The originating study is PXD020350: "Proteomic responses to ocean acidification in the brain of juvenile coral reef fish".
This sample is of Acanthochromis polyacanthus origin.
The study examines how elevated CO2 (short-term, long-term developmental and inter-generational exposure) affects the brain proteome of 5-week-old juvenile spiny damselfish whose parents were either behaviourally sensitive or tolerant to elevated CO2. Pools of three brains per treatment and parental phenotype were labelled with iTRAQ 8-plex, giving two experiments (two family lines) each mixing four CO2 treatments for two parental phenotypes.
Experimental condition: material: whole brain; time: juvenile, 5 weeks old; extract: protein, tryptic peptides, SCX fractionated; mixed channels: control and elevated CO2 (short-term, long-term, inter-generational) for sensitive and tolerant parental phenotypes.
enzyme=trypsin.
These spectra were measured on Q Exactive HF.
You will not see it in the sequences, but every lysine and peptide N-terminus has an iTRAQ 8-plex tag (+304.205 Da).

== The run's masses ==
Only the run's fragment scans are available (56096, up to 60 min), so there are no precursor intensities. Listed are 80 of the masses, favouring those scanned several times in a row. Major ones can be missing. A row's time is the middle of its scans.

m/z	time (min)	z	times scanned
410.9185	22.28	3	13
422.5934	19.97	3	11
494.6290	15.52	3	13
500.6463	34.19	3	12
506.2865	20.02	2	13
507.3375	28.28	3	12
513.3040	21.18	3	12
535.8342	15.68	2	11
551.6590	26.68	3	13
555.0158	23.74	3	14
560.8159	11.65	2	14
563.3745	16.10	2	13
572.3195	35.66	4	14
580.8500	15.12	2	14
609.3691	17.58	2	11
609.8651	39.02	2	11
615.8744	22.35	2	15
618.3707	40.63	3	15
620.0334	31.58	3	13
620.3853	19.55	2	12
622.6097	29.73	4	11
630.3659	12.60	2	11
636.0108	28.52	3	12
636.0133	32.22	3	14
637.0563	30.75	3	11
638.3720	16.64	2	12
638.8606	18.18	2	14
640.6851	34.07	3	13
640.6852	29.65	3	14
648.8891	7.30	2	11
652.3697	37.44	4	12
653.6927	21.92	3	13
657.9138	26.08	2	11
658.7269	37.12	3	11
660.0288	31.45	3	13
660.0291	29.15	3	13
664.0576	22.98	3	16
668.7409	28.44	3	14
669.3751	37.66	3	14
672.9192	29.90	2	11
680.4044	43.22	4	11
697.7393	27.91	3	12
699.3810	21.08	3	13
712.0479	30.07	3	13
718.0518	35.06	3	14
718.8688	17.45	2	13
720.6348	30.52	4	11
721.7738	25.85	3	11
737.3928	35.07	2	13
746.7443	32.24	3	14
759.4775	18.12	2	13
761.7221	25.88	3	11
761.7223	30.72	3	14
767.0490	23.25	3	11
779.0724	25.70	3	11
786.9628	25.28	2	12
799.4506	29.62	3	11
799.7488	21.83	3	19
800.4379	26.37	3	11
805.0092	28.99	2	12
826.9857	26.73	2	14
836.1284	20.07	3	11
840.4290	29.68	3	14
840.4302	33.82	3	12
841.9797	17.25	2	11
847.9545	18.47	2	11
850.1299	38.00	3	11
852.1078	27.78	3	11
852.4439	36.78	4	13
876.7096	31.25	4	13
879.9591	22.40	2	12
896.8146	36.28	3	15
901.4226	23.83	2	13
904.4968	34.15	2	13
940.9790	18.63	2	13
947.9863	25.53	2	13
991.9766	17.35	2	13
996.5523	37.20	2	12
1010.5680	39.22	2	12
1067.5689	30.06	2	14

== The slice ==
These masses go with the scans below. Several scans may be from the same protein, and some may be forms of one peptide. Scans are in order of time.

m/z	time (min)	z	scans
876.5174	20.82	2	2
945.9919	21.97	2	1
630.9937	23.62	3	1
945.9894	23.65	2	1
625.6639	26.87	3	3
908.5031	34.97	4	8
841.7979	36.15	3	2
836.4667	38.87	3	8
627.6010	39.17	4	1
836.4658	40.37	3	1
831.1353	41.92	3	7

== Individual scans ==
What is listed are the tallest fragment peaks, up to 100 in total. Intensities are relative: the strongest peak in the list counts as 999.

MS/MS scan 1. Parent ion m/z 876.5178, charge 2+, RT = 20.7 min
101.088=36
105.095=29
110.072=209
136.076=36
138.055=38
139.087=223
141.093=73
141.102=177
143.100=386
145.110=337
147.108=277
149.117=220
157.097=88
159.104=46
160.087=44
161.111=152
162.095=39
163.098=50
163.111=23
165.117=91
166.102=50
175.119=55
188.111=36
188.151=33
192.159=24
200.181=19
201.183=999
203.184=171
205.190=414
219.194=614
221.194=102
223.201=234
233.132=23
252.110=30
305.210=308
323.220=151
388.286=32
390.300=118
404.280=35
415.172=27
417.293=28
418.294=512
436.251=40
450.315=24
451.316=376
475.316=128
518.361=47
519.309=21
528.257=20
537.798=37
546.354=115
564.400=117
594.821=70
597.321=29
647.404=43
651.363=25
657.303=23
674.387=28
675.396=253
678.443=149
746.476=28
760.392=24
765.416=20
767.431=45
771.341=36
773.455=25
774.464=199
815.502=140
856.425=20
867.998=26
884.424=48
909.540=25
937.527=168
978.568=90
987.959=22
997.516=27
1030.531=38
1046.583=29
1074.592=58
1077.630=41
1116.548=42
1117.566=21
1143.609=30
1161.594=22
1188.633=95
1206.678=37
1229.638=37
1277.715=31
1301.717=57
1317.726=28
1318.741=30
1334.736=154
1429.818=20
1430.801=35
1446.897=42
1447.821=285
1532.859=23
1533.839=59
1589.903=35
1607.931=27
Sequence: IGAEVYHNLK - confident
Identified fragments:
451.316: y1 +K
564.400: y2 +L
678.443: y3 +N
815.502: y4 +H
978.568: y5 +Y
1077.630: y6 +V
1206.678: y7 +E
1277.715: y8 +A
1334.736: y9 +G
418.294: b1 +I
475.316: b2 +G
546.354: b3 +A
675.396: b4 +E
774.464: b5 +V
937.527: b6 +Y
1074.592: b7 +H
537.798: b7 2+
1188.633: b8 +N
594.821: b8 2+
1301.717: b9 +L
651.363: b9 2+
1317.726: y9-NH3
390.300: a1
518.361: a3
647.404: a4
867.998: parent-NH3 2+
415.172: internal YHN
528.257: internal YHNL
110.072: imm. H
136.076: imm. Y
305.210: cleaved tag
1318.741: y9-NH3 M+1

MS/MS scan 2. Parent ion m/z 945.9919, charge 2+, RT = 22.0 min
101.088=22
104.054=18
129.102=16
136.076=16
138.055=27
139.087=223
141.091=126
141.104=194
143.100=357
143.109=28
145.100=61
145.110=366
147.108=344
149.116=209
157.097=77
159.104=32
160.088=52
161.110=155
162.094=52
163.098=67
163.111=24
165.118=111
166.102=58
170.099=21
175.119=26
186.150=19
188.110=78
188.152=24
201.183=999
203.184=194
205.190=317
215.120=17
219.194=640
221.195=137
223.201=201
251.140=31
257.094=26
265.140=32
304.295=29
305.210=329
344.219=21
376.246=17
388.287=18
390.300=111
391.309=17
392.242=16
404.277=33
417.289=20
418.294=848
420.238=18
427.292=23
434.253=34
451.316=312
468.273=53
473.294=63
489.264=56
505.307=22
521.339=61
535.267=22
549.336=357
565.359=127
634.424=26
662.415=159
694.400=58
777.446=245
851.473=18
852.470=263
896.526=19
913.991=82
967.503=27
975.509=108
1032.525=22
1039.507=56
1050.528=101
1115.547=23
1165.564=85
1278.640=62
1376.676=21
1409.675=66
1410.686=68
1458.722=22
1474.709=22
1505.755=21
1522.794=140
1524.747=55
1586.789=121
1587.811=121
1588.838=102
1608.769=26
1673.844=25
Sequence: LMLDM[Oxidation]DGTENK - confident
Identified fragments:
451.316: y1 +K
565.359: y2 +N
694.400: y3 +E
852.470: y5 +GT
967.503: y6 +D
418.294: b1 +L
549.336: b2 +M
662.415: b3 +L
777.446: b4 +D
1039.507: b6 +M[Oxidation]D
1050.528: y7-CH4SO
1165.564: y8-CH4SO
1278.640: y9-CH4SO
1409.675: y10-CH4SO
975.509: b6-CH4SO
1032.525: b7-CH4SO
390.300: a1
521.339: a2
634.424: a3
913.991: parent-CH4SO 2+
104.054: imm. M
305.210: cleaved tag
1410.686: y10-CH4SO M+1

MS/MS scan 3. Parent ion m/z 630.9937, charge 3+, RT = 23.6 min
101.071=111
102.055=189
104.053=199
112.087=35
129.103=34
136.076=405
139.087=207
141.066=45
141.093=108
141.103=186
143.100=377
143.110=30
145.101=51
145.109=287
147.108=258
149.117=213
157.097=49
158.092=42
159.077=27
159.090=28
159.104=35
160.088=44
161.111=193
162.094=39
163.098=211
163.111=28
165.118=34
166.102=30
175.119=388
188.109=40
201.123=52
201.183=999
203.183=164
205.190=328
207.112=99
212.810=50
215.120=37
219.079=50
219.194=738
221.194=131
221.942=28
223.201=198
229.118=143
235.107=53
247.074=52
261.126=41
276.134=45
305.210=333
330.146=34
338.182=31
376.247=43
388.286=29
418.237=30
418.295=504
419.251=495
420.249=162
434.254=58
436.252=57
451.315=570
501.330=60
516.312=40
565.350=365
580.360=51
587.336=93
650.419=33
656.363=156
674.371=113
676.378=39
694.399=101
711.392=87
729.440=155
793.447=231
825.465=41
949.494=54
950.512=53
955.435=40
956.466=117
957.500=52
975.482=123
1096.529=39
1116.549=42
Same neutral mass as scan 2, in a different charge state, but 2 min later. A modification may sit on another residue here, which would move the fragments between the two sites. The peaks in common include scan 2's b1, y1, y2 and y3.
Sequence: LM[Oxidation]LDMDGTENK - fairly confident
Identified fragments:
451.315: y1 +K
565.350: y2 +N
694.399: y3 +E
418.295: b1 +L
793.447: b4 +M[Oxidation]LD
1096.529: b7 +MDG
949.494: y6-H2O
501.330: b2-CH4SO
729.440: b4-CH4SO
650.419: a3
102.055: imm. E
104.053: imm. M
305.210: cleaved tag

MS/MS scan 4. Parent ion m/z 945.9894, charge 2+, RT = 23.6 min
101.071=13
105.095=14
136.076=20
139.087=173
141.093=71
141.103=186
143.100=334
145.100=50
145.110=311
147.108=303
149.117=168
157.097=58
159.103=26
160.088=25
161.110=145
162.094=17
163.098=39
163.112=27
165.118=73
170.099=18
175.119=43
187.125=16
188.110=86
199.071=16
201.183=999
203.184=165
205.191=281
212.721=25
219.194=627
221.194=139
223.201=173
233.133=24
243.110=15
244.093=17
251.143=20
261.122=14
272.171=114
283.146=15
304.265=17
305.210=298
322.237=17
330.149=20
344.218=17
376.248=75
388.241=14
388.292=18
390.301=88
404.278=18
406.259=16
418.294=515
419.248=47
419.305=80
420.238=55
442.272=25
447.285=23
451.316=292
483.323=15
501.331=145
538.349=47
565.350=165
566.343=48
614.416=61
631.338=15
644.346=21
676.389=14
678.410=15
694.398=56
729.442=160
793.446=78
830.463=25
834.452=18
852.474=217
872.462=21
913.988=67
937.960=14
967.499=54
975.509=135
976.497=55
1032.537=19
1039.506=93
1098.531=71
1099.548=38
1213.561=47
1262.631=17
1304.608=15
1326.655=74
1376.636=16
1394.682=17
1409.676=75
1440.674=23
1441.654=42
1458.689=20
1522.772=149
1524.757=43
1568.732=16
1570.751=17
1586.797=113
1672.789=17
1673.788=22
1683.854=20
Same neutral mass as scan 3, in a different charge state and at about the same time. Recurring here: that scan's b1, b4, y1 and y3.
Sequence: LM[Oxidation]LDMDGTENK - confident
Identified fragments:
451.316: y1 +K
694.398: y3 +EN
852.474: y5 +GT
967.499: y6 +D
1098.531: y7 +M
1213.561: y8 +D
1326.655: y9 +L
418.294: b1 +L
678.410: b3 +M[Oxidation]L
793.446: b4 +D
1039.506: b6 +MD
1440.674: b10
676.389: y3-H2O
834.452: y5-H2O
1409.676: y10-CH4SO
501.331: b2-CH4SO
614.416: b3-CH4SO
729.442: b4-CH4SO
975.509: b6-CH4SO
390.301: a1
913.988: parent-CH4SO 2+
305.210: cleaved tag

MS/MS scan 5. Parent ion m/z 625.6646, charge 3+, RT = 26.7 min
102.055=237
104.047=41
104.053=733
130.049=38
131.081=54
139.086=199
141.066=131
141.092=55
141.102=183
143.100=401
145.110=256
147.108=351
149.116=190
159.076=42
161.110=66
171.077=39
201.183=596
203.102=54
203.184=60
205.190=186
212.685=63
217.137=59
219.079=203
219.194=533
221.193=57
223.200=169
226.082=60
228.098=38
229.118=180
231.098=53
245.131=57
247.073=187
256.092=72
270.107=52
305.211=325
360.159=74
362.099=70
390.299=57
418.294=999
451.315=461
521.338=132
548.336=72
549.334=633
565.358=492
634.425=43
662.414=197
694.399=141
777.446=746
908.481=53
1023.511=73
Relative to scan 3, this peptide measures about 15.99 Da lighter. Recurring here: scan 3's b1, y1, y2 and y3. Moved by the same mass: scan 3's b4 to 777.446.
Sequence: LMLDMDGTENK - confident
Identified fragments:
451.315: y1 +K
565.358: y2 +N
694.399: y3 +E
418.294: b1 +L
549.334: b2 +M
662.414: b3 +L
777.446: b4 +D
908.481: b5 +M
1023.511: b6 +D
548.336: y2-NH3
390.299: a1
521.338: a2
634.425: a3
131.081: internal GT-CO
141.066: internal GT-H2O
159.076: internal GT
203.102: internal TE-CO
217.137: internal ML-CO
219.079: internal DM-CO
229.118: internal LD
231.098: internal TE
245.131: internal ML
247.073: internal DM
360.159: internal MLD
362.099: internal DMD
102.055: imm. E
104.053: imm. M
305.211: cleaved tag

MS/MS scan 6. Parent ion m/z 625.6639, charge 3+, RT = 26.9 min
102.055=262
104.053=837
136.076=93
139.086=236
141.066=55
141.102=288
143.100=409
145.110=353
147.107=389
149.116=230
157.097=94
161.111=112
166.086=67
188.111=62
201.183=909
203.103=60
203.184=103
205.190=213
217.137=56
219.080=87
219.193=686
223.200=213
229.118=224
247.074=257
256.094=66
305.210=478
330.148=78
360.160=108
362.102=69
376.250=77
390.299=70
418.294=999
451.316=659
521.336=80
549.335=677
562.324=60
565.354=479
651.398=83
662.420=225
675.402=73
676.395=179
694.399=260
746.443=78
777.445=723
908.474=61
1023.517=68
The same precursor as scan 5 and at about the same time. The peaks in common include that scan's b2, b3, b4, b5, b6, y1, y2 and y3.
Sequence: LMLDMDGTENK - confident
Identified fragments:
451.316: y1 +K
565.354: y2 +N
694.399: y3 +E
418.294: b1 +L
549.335: b2 +M
662.420: b3 +L
777.445: b4 +D
908.474: b5 +M
1023.517: b6 +D
676.395: y3-H2O
390.299: a1
521.336: a2
219.080: internal DM-CO
229.118: internal LD
247.074: internal DM
362.102: internal DMD
102.055: imm. E
104.053: imm. M
305.210: cleaved tag

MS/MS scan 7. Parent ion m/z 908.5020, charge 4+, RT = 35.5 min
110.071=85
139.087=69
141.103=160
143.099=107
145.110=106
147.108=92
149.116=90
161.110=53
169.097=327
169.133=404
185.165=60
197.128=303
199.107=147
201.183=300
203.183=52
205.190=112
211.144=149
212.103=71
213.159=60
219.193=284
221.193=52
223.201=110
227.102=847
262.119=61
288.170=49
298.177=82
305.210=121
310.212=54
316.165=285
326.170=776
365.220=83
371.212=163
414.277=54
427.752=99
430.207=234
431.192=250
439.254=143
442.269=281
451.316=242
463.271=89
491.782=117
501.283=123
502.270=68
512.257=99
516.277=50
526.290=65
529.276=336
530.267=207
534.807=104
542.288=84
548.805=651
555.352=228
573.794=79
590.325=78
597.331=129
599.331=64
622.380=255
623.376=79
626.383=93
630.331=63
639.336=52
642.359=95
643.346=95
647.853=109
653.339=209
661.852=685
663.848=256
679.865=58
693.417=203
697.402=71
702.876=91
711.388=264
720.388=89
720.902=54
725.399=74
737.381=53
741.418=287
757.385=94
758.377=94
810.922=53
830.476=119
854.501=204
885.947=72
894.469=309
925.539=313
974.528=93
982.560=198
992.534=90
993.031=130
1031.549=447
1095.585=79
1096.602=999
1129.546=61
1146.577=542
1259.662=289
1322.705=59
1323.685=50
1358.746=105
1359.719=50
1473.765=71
Sequence: HIADLAGNPEVILPVPAFNVIN[Deamidated]GGSHAGNK - confident
Identified fragments:
451.316: y1 +K
622.380: y3 +GN
693.417: y4 +A
830.476: y5 +H
974.528: y7 +GS
1031.549: y8 +G
516.277: y8 2+
1146.577: y9 +N[Deamidated]
573.794: y9 2+
1259.662: y10 +I
630.331: y10 2+
679.865: y11 2+ +V
894.469: y15 2+
992.534: y17 2+ +PV
442.269: b1 +H
555.352: b2 +I
741.418: b4 +AD
371.212: b4 2+
854.501: b5 +L
427.752: b5 2+
925.539: b6 +A
463.271: b6 2+
982.560: b7 +G
491.782: b7 2+
1096.602: b8 +N
548.805: b8 2+
597.331: b9 2+ +P
1322.705: b10 +E
661.852: b10 2+
711.388: b11 2+ +V
1129.546: y9-NH3
885.947: y15-NH3 2+
653.339: b10-NH3 2+
702.876: b11-NH3 2+
414.277: a1
141.103: internal PA-CO
169.097: internal PA
169.133: internal PV-CO
185.165: internal VI-CO
197.128: internal PV
199.107: internal PE-CO
211.144: internal LP
212.103: internal NP
213.159: internal VI
227.102: internal PE
262.119: internal FN
310.212: internal LPV
316.165: internal PAF
326.170: internal PEV
365.220: internal PVPA
430.207: internal PAFN
439.254: internal PEVI
529.276: internal PAFNV
642.359: internal PAFNVI
110.071: imm. H
305.210: cleaved tag
993.031: y17 2+ M+1

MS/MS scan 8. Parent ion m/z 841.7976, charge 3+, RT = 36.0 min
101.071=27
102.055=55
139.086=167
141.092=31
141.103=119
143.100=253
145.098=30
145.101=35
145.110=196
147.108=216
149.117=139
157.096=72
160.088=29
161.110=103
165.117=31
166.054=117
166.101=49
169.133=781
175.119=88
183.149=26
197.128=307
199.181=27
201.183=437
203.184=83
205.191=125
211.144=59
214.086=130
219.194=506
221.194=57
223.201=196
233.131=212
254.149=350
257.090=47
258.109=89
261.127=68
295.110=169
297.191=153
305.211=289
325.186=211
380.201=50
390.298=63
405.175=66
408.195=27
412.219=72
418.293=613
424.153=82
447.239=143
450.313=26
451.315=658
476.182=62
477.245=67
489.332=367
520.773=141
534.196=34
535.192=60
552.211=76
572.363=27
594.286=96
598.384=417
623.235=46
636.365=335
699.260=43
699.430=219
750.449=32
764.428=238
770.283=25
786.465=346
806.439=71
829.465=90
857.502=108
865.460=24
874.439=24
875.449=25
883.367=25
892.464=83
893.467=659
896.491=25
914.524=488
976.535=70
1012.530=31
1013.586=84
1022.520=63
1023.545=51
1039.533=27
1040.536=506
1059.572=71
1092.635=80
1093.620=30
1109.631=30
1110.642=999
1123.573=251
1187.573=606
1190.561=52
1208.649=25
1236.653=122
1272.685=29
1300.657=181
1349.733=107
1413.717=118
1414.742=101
Sequence: LAM[Oxidation]QEFM[Oxidation]ILPVGASTFK - confident
Identified fragments:
451.315: y1 +K
598.384: y2 +F
699.430: y3 +T
786.465: y4 +S
857.502: y5 +A
914.524: y6 +G
1013.586: y7 +V
1110.642: y8 +P
418.293: b1 +L
489.332: b2 +A
636.365: b3 +M[Oxidation]
764.428: b4 +Q
893.467: b5 +E
1040.536: b6 +F
1187.573: b7 +M[Oxidation]
1300.657: b8 +I
1092.635: y8-H2O
1093.620: y8-NH3
829.465: b5-CH4SO
875.449: b5-H2O
976.535: b6-CH4SO
1022.520: b6-H2O
1123.573: b7-CH4SO
1236.653: b8-CH4SO
1349.733: b9-CH4SO
390.298: a1
157.096: internal VG
169.133: internal PV-CO
183.149: internal LP-CO
197.128: internal PV
211.144: internal LP
233.131: internal M[Oxidation]I-CO
254.149: internal PVG
258.109: internal QE
261.127: internal M[Oxidation]I
295.110: internal FM[Oxidation]
325.186: internal PVGA
405.175: internal QEF
408.195: internal FM[Oxidation]I
412.219: internal PVGAS
424.153: internal EFM[Oxidation]
476.182: internal AM[Oxidation]QE
552.211: internal M[Oxidation]QEF
101.071: imm. Q
102.055: imm. E
305.211: cleaved tag

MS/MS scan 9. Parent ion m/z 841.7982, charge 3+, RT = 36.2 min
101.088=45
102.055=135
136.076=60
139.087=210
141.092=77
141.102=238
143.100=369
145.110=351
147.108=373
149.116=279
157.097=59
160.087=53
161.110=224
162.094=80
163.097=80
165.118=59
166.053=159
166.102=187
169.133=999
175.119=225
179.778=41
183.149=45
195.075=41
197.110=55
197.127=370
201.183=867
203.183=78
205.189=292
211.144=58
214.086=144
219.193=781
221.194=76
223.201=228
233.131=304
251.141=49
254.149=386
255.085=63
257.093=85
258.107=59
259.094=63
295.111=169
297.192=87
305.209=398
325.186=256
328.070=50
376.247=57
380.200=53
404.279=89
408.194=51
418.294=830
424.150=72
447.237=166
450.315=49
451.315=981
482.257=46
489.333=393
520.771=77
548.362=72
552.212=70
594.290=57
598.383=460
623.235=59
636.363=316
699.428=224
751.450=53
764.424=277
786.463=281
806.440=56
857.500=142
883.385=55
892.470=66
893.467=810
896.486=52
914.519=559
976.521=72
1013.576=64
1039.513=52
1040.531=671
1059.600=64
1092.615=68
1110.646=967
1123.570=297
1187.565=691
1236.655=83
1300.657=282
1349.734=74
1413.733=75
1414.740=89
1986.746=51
The same precursor as scan 8 and at about the same time. The peaks in common include that scan's y1, y2, y3, y4, y5, y6, y7 and y8.
Sequence: LAM[Oxidation]QEFM[Oxidation]ILPVGASTFK - confident
Identified fragments:
451.315: y1 +K
598.383: y2 +F
699.428: y3 +T
786.463: y4 +S
857.500: y5 +A
914.519: y6 +G
1013.576: y7 +V
1110.646: y8 +P
418.294: b1 +L
489.333: b2 +A
636.363: b3 +M[Oxidation]
764.424: b4 +Q
893.467: b5 +E
1040.531: b6 +F
1187.565: b7 +M[Oxidation]
1300.657: b8 +I
1413.733: b9 +L
1123.570: b7-CH4SO
1236.655: b8-CH4SO
1349.734: b9-CH4SO
157.097: internal VG
169.133: internal PV-CO
183.149: internal LP-CO
197.127: internal PV
211.144: internal LP
254.149: internal PVG
258.107: internal QE
295.111: internal FM[Oxidation]
325.186: internal PVGA
408.194: internal FM[Oxidation]I
424.150: internal EFM[Oxidation]
552.212: internal M[Oxidation]QEF
102.055: imm. E
305.209: cleaved tag
1414.740: b9 M+1

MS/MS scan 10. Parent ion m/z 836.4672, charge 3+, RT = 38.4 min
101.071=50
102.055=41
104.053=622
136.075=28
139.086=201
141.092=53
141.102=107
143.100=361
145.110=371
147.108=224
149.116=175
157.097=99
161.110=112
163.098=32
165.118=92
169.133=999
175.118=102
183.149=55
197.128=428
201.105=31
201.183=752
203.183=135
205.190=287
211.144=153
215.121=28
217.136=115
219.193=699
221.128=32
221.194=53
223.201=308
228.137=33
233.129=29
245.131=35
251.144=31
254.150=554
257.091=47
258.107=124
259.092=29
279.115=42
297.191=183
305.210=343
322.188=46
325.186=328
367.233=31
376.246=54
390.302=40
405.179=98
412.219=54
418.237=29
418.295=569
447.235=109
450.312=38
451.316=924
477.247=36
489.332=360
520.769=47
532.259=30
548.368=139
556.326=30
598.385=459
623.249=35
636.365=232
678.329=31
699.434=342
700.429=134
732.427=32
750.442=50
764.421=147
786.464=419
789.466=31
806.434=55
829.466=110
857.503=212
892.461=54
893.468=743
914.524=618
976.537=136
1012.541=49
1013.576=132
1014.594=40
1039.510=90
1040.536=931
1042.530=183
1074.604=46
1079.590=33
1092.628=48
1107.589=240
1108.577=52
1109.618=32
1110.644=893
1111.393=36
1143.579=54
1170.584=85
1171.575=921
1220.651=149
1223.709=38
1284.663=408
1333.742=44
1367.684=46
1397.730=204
Relative to scan 8, this peptide measures about 15.99 Da lighter. Recurring here: that scan's y1, y2, y3, y4, y5, y6, y7 and y8. Shifted by that mass: scan 8's b7 to 1171.575, b8 to 1284.663.
Sequence: LAM[Oxidation]QEFMILPVGASTFK - confident
Identified fragments:
451.316: y1 +K
598.385: y2 +F
699.434: y3 +T
786.464: y4 +S
857.503: y5 +A
914.524: y6 +G
1013.576: y7 +V
1110.644: y8 +P
1223.709: y9 +L
418.295: b1 +L
489.332: b2 +A
636.365: b3 +M[Oxidation]
764.421: b4 +Q
893.468: b5 +E
1040.536: b6 +F
1171.575: b7 +M
1284.663: b8 +I
1397.730: b9 +L
1092.628: y8-H2O
700.429: b4-CH4SO
829.466: b5-CH4SO
976.537: b6-CH4SO
1333.742: b9-CH4SO
390.302: a1
1012.541: a6
1143.579: a7
157.097: internal VG
169.133: internal PV-CO
183.149: internal LP-CO
197.128: internal PV
211.144: internal LP
217.136: internal MI-CO
245.131: internal MI
254.150: internal PVG
258.107: internal QE
279.115: internal FM
325.186: internal PVGA
367.233: internal LPVG
412.219: internal PVGAS
101.071: imm. Q
102.055: imm. E
104.053: imm. M
305.210: cleaved tag

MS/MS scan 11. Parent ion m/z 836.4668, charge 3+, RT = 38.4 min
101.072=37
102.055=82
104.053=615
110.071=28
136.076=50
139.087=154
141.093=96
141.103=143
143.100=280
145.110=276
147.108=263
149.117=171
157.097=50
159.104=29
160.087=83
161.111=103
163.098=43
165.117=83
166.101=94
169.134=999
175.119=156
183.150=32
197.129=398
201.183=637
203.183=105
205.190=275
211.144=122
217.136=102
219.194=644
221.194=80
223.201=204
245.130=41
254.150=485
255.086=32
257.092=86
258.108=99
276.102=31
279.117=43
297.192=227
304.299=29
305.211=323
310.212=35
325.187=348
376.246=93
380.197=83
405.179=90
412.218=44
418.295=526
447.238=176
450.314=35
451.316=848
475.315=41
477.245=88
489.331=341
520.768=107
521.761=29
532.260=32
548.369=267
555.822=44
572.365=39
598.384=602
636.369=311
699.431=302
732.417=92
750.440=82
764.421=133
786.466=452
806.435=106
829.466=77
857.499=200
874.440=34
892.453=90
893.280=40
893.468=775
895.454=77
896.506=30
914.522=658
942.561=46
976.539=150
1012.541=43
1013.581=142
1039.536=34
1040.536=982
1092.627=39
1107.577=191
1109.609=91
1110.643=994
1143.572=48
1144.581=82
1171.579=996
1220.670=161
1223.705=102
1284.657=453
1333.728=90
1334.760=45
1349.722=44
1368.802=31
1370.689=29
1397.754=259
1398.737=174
Same precursor as scan 10 and at about the same time. Recurring here: that scan's y1, y2, y3, y4, y5, y6, y7 and y8.
Sequence: LAM[Oxidation]QEFMILPVGASTFK - confident
Identified fragments:
451.316: y1 +K
598.384: y2 +F
699.431: y3 +T
786.466: y4 +S
857.499: y5 +A
914.522: y6 +G
1013.581: y7 +V
1110.643: y8 +P
555.822: y8 2+
418.295: b1 +L
489.331: b2 +A
636.369: b3 +M[Oxidation]
764.421: b4 +Q
893.468: b5 +E
1040.536: b6 +F
1171.579: b7 +M
1284.657: b8 +I
1397.754: b9 +L
896.506: y6-H2O
1092.627: y8-H2O
572.365: b3-CH4SO
829.466: b5-CH4SO
976.539: b6-CH4SO
1107.577: b7-CH4SO
1012.541: a6
1143.572: a7
157.097: internal VG
169.134: internal PV-CO
183.150: internal LP-CO
197.129: internal PV
211.144: internal LP
217.136: internal MI-CO
245.130: internal MI
254.150: internal PVG
258.108: internal QE
276.102: internal M[Oxidation]Q
279.117: internal FM
310.212: internal LPV
325.187: internal PVGA
405.179: internal QEF
412.218: internal PVGAS
101.072: imm. Q
102.055: imm. E
104.053: imm. M
305.211: cleaved tag

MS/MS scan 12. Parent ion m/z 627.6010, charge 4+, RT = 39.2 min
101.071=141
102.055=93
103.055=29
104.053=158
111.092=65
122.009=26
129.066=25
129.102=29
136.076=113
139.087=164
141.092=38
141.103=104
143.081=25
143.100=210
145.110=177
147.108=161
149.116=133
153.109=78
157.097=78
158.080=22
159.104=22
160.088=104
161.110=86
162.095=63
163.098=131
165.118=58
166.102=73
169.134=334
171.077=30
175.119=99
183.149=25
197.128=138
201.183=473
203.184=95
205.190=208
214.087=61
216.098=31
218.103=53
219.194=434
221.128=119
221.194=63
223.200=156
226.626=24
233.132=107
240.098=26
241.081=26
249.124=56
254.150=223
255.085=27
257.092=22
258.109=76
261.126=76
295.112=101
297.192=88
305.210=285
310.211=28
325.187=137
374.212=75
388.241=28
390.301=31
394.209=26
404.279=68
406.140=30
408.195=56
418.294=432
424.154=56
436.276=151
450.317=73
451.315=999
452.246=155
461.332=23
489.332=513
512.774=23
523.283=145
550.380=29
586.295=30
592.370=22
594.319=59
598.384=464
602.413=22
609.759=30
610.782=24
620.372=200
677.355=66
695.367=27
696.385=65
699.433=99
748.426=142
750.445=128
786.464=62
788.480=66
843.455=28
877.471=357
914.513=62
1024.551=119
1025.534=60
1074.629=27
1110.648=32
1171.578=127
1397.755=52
The same neutral mass as scan 11, in a different charge state. A modification may sit on another residue here, which would move the fragments between the two sites. Shared peaks include scan 11's b7, b9, y1, y2, y3, y4, y6 and y8.
Sequence: LAMQEFM[Oxidation]ILPVGASTFK - confident
Identified fragments:
451.315: y1 +K
598.384: y2 +F
699.433: y3 +T
786.464: y4 +S
914.513: y6 +GA
1110.648: y8 +PV
418.294: b1 +L
489.332: b2 +A
620.372: b3 +M
748.426: b4 +Q
877.471: b5 +E
1024.551: b6 +F
1171.578: b7 +M[Oxidation]
1397.755: b9 +IL
390.301: a1
461.332: a2
592.370: a3
216.098: internal GAS
254.150: internal PVG
310.211: internal LPV
325.187: internal PVGA
374.212: internal M[Oxidation]IL
406.140: internal EFM[Oxidation]-H2O
408.195: internal FM[Oxidation]I
424.154: internal EFM[Oxidation]
101.071: imm. Q
102.055: imm. E
104.053: imm. M
305.210: cleaved tag

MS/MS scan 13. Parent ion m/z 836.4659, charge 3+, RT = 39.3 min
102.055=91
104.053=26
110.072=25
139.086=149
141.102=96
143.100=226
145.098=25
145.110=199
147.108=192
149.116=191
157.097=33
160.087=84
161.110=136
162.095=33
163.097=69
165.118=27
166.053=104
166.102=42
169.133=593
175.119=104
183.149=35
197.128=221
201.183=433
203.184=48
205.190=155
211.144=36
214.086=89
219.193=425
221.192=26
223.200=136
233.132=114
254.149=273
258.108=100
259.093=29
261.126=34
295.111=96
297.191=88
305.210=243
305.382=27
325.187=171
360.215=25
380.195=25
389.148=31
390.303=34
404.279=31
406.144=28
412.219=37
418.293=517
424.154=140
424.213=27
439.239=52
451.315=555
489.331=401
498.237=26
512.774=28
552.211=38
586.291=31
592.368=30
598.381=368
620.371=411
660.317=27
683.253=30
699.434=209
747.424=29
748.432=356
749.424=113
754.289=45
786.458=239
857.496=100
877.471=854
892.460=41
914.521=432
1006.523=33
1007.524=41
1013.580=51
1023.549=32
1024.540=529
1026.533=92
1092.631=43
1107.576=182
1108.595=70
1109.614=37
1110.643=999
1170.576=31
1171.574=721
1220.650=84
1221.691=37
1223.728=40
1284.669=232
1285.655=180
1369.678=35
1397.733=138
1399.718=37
Same neutral mass as scan 12, in a different charge state and at about the same time. Recurring here: that scan's b7, b9, y1, y2, y3, y4, y6 and y8.
Sequence: LAMQEFM[Oxidation]ILPVGASTFK - confident
Identified fragments:
451.315: y1 +K
598.381: y2 +F
699.434: y3 +T
786.458: y4 +S
857.496: y5 +A
914.521: y6 +G
1013.580: y7 +V
1110.643: y8 +P
1223.728: y9 +L
418.293: b1 +L
489.331: b2 +A
620.371: b3 +M
748.432: b4 +Q
877.471: b5 +E
1024.540: b6 +F
1171.574: b7 +M[Oxidation]
1284.669: b8 +I
1397.733: b9 +L
1092.631: y8-H2O
1006.523: b6-H2O
1007.524: b6-NH3
1107.576: b7-CH4SO
390.303: a1
592.368: a3
157.097: internal VG
169.133: internal PV-CO
183.149: internal LP-CO
197.128: internal PV
211.144: internal LP
233.132: internal M[Oxidation]I-CO
254.149: internal PVG
258.108: internal QE
261.126: internal M[Oxidation]I
295.111: internal FM[Oxidation]
325.187: internal PVGA
389.148: internal MQE
406.144: internal EFM[Oxidation]-H2O
412.219: internal PVGAS
424.154: internal EFM[Oxidation]
552.211: internal QEFM[Oxidation]
102.055: imm. E
104.053: imm. M
305.210: cleaved tag

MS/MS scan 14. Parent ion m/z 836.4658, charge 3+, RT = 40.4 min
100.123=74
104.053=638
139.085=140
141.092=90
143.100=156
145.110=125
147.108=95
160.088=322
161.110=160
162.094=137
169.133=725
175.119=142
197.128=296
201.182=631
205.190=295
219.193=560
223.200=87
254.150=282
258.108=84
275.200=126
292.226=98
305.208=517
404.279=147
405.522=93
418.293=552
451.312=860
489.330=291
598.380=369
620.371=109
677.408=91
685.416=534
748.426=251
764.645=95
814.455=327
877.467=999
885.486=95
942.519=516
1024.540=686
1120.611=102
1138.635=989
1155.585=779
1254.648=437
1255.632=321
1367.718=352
Same precursor as scan 13. The peaks in common include that scan's b1, b2, b3, b4, b5, b6, y1 and y2.
Sequence: LAMQEFM[Oxidation]ILPVGASTFK - confident
Identified fragments:
451.312: y1 +K
598.380: y2 +F
418.293: b1 +L
489.330: b2 +A
620.371: b3 +M
748.426: b4 +Q
877.467: b5 +E
1024.540: b6 +F
254.150: internal PVG
104.053: imm. M
305.208: cleaved tag

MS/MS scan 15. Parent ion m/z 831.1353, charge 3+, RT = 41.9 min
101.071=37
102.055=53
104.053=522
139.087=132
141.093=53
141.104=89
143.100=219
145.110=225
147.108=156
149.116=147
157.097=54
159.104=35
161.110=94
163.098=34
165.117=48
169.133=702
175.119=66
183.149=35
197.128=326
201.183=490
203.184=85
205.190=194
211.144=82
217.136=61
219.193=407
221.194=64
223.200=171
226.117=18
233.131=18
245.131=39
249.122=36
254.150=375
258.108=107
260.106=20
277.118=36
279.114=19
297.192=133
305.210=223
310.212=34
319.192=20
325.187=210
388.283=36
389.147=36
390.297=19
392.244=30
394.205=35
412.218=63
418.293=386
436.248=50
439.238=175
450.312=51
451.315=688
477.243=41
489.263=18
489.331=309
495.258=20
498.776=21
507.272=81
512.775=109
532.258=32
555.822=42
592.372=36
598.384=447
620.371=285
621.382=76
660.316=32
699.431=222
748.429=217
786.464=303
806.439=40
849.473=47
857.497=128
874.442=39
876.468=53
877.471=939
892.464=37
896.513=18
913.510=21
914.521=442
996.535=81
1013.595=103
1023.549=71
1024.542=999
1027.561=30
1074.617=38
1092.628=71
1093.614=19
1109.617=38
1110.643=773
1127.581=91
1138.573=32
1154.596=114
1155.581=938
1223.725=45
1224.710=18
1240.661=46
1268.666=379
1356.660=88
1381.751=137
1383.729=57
Against scan 12, the neutral mass is about 15.99 Da lighter. Shared peaks include scan 12's b5, b6, y1, y2, y3, y4, y6 and y8. Shifted by that mass: that scan's b7 to 1155.581, b9 to 1381.751.
Sequence: LAMQEFMILPVGASTFK - confident
Identified fragments:
451.315: y1 +K
598.384: y2 +F
699.431: y3 +T
786.464: y4 +S
857.497: y5 +A
914.521: y6 +G
1013.595: y7 +V
1110.643: y8 +P
555.822: y8 2+
1223.725: y9 +L
418.293: b1 +L
489.331: b2 +A
620.371: b3 +M
748.429: b4 +Q
877.471: b5 +E
1024.542: b6 +F
1155.581: b7 +M
1268.666: b8 +I
1381.751: b9 +L
896.513: y6-H2O
1092.628: y8-H2O
1093.614: y8-NH3
390.297: a1
592.372: a3
849.473: a5
1127.581: a7
1240.661: a8
157.097: internal VG
169.133: internal PV-CO
183.149: internal LP-CO
197.128: internal PV
211.144: internal LP
217.136: internal MI-CO
245.131: internal MI
249.122: internal TF
254.150: internal PVG
258.108: internal QE
260.106: internal MQ
277.118: internal EF
279.114: internal FM
310.212: internal LPV
325.187: internal PVGA
389.147: internal MQE
412.218: internal PVGAS
101.071: imm. Q
102.055: imm. E
104.053: imm. M
305.210: cleaved tag

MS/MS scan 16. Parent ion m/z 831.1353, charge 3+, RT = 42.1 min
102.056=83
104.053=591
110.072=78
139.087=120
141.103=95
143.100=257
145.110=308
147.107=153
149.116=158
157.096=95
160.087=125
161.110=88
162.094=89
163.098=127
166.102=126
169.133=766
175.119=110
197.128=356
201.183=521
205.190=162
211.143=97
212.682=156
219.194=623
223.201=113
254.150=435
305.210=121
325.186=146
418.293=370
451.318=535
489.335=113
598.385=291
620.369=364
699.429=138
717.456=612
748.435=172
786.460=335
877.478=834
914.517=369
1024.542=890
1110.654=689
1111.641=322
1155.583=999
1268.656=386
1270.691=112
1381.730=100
Same precursor as scan 15 and at about the same time. Shared peaks include that scan's b8, b9, y1, y2, y3, y4, y6 and y8.
Sequence: LAMQEFMILPVGASTFK - confident
Identified fragments:
451.318: y1 +K
598.385: y2 +F
699.429: y3 +T
786.460: y4 +S
914.517: y6 +GA
1110.654: y8 +PV
418.293: b1 +L
489.335: b2 +A
620.369: b3 +M
748.435: b4 +Q
877.478: b5 +E
1024.542: b6 +F
1155.583: b7 +M
1268.656: b8 +I
1381.730: b9 +L
157.096: internal VG
169.133: internal PV-CO
197.128: internal PV
211.143: internal LP
254.150: internal PVG
325.186: internal PVGA
102.056: imm. E
104.053: imm. M
305.210: cleaved tag

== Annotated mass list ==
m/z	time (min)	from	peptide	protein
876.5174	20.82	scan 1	IGAEVYHNLK	phosphopyruvate hydratase (A0A3Q1GHD0)
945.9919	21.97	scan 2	LMLDM[Oxidation]DGTENK	phosphopyruvate hydratase (A0A3Q1GHD0)
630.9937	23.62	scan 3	LM[Oxidation]LDMDGTENK	phosphopyruvate hydratase (A0A3Q1GHD0)
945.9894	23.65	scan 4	LM[Oxidation]LDMDGTENK	phosphopyruvate hydratase (A0A3Q1GHD0)
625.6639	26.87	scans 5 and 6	LMLDMDGTENK	phosphopyruvate hydratase (A0A3Q1GHD0)
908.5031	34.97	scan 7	HIADLAGNPEVILPVPAFNVIN[Deamidated]GGSHAGNK	phosphopyruvate hydratase (A0A3Q1GHD0)
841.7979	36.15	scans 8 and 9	LAM[Oxidation]QEFM[Oxidation]ILPVGASTFK	phosphopyruvate hydratase (A0A3Q1GHD0)
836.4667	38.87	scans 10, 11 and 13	LAMQEFM[Oxidation]ILPVGASTFK	phosphopyruvate hydratase (A0A3Q1GHD0)
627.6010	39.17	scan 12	LAMQEFM[Oxidation]ILPVGASTFK	phosphopyruvate hydratase (A0A3Q1GHD0)
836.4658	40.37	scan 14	LAMQEFM[Oxidation]ILPVGASTFK	phosphopyruvate hydratase (A0A3Q1GHD0)
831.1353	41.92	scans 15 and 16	LAMQEFMILPVGASTFK	phosphopyruvate hydratase (A0A3Q1GHD0)

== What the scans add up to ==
- Scans 1, 2, 3, 4, 5, 6, 7, 8, 9, 10, 11, 12, 13, 14, 15 and 16: 4 peptides of phosphopyruvate hydratase (A0A3Q1GHD0). These scans cover residues 116-126, 156-202 and 207-216 of its 455 residues.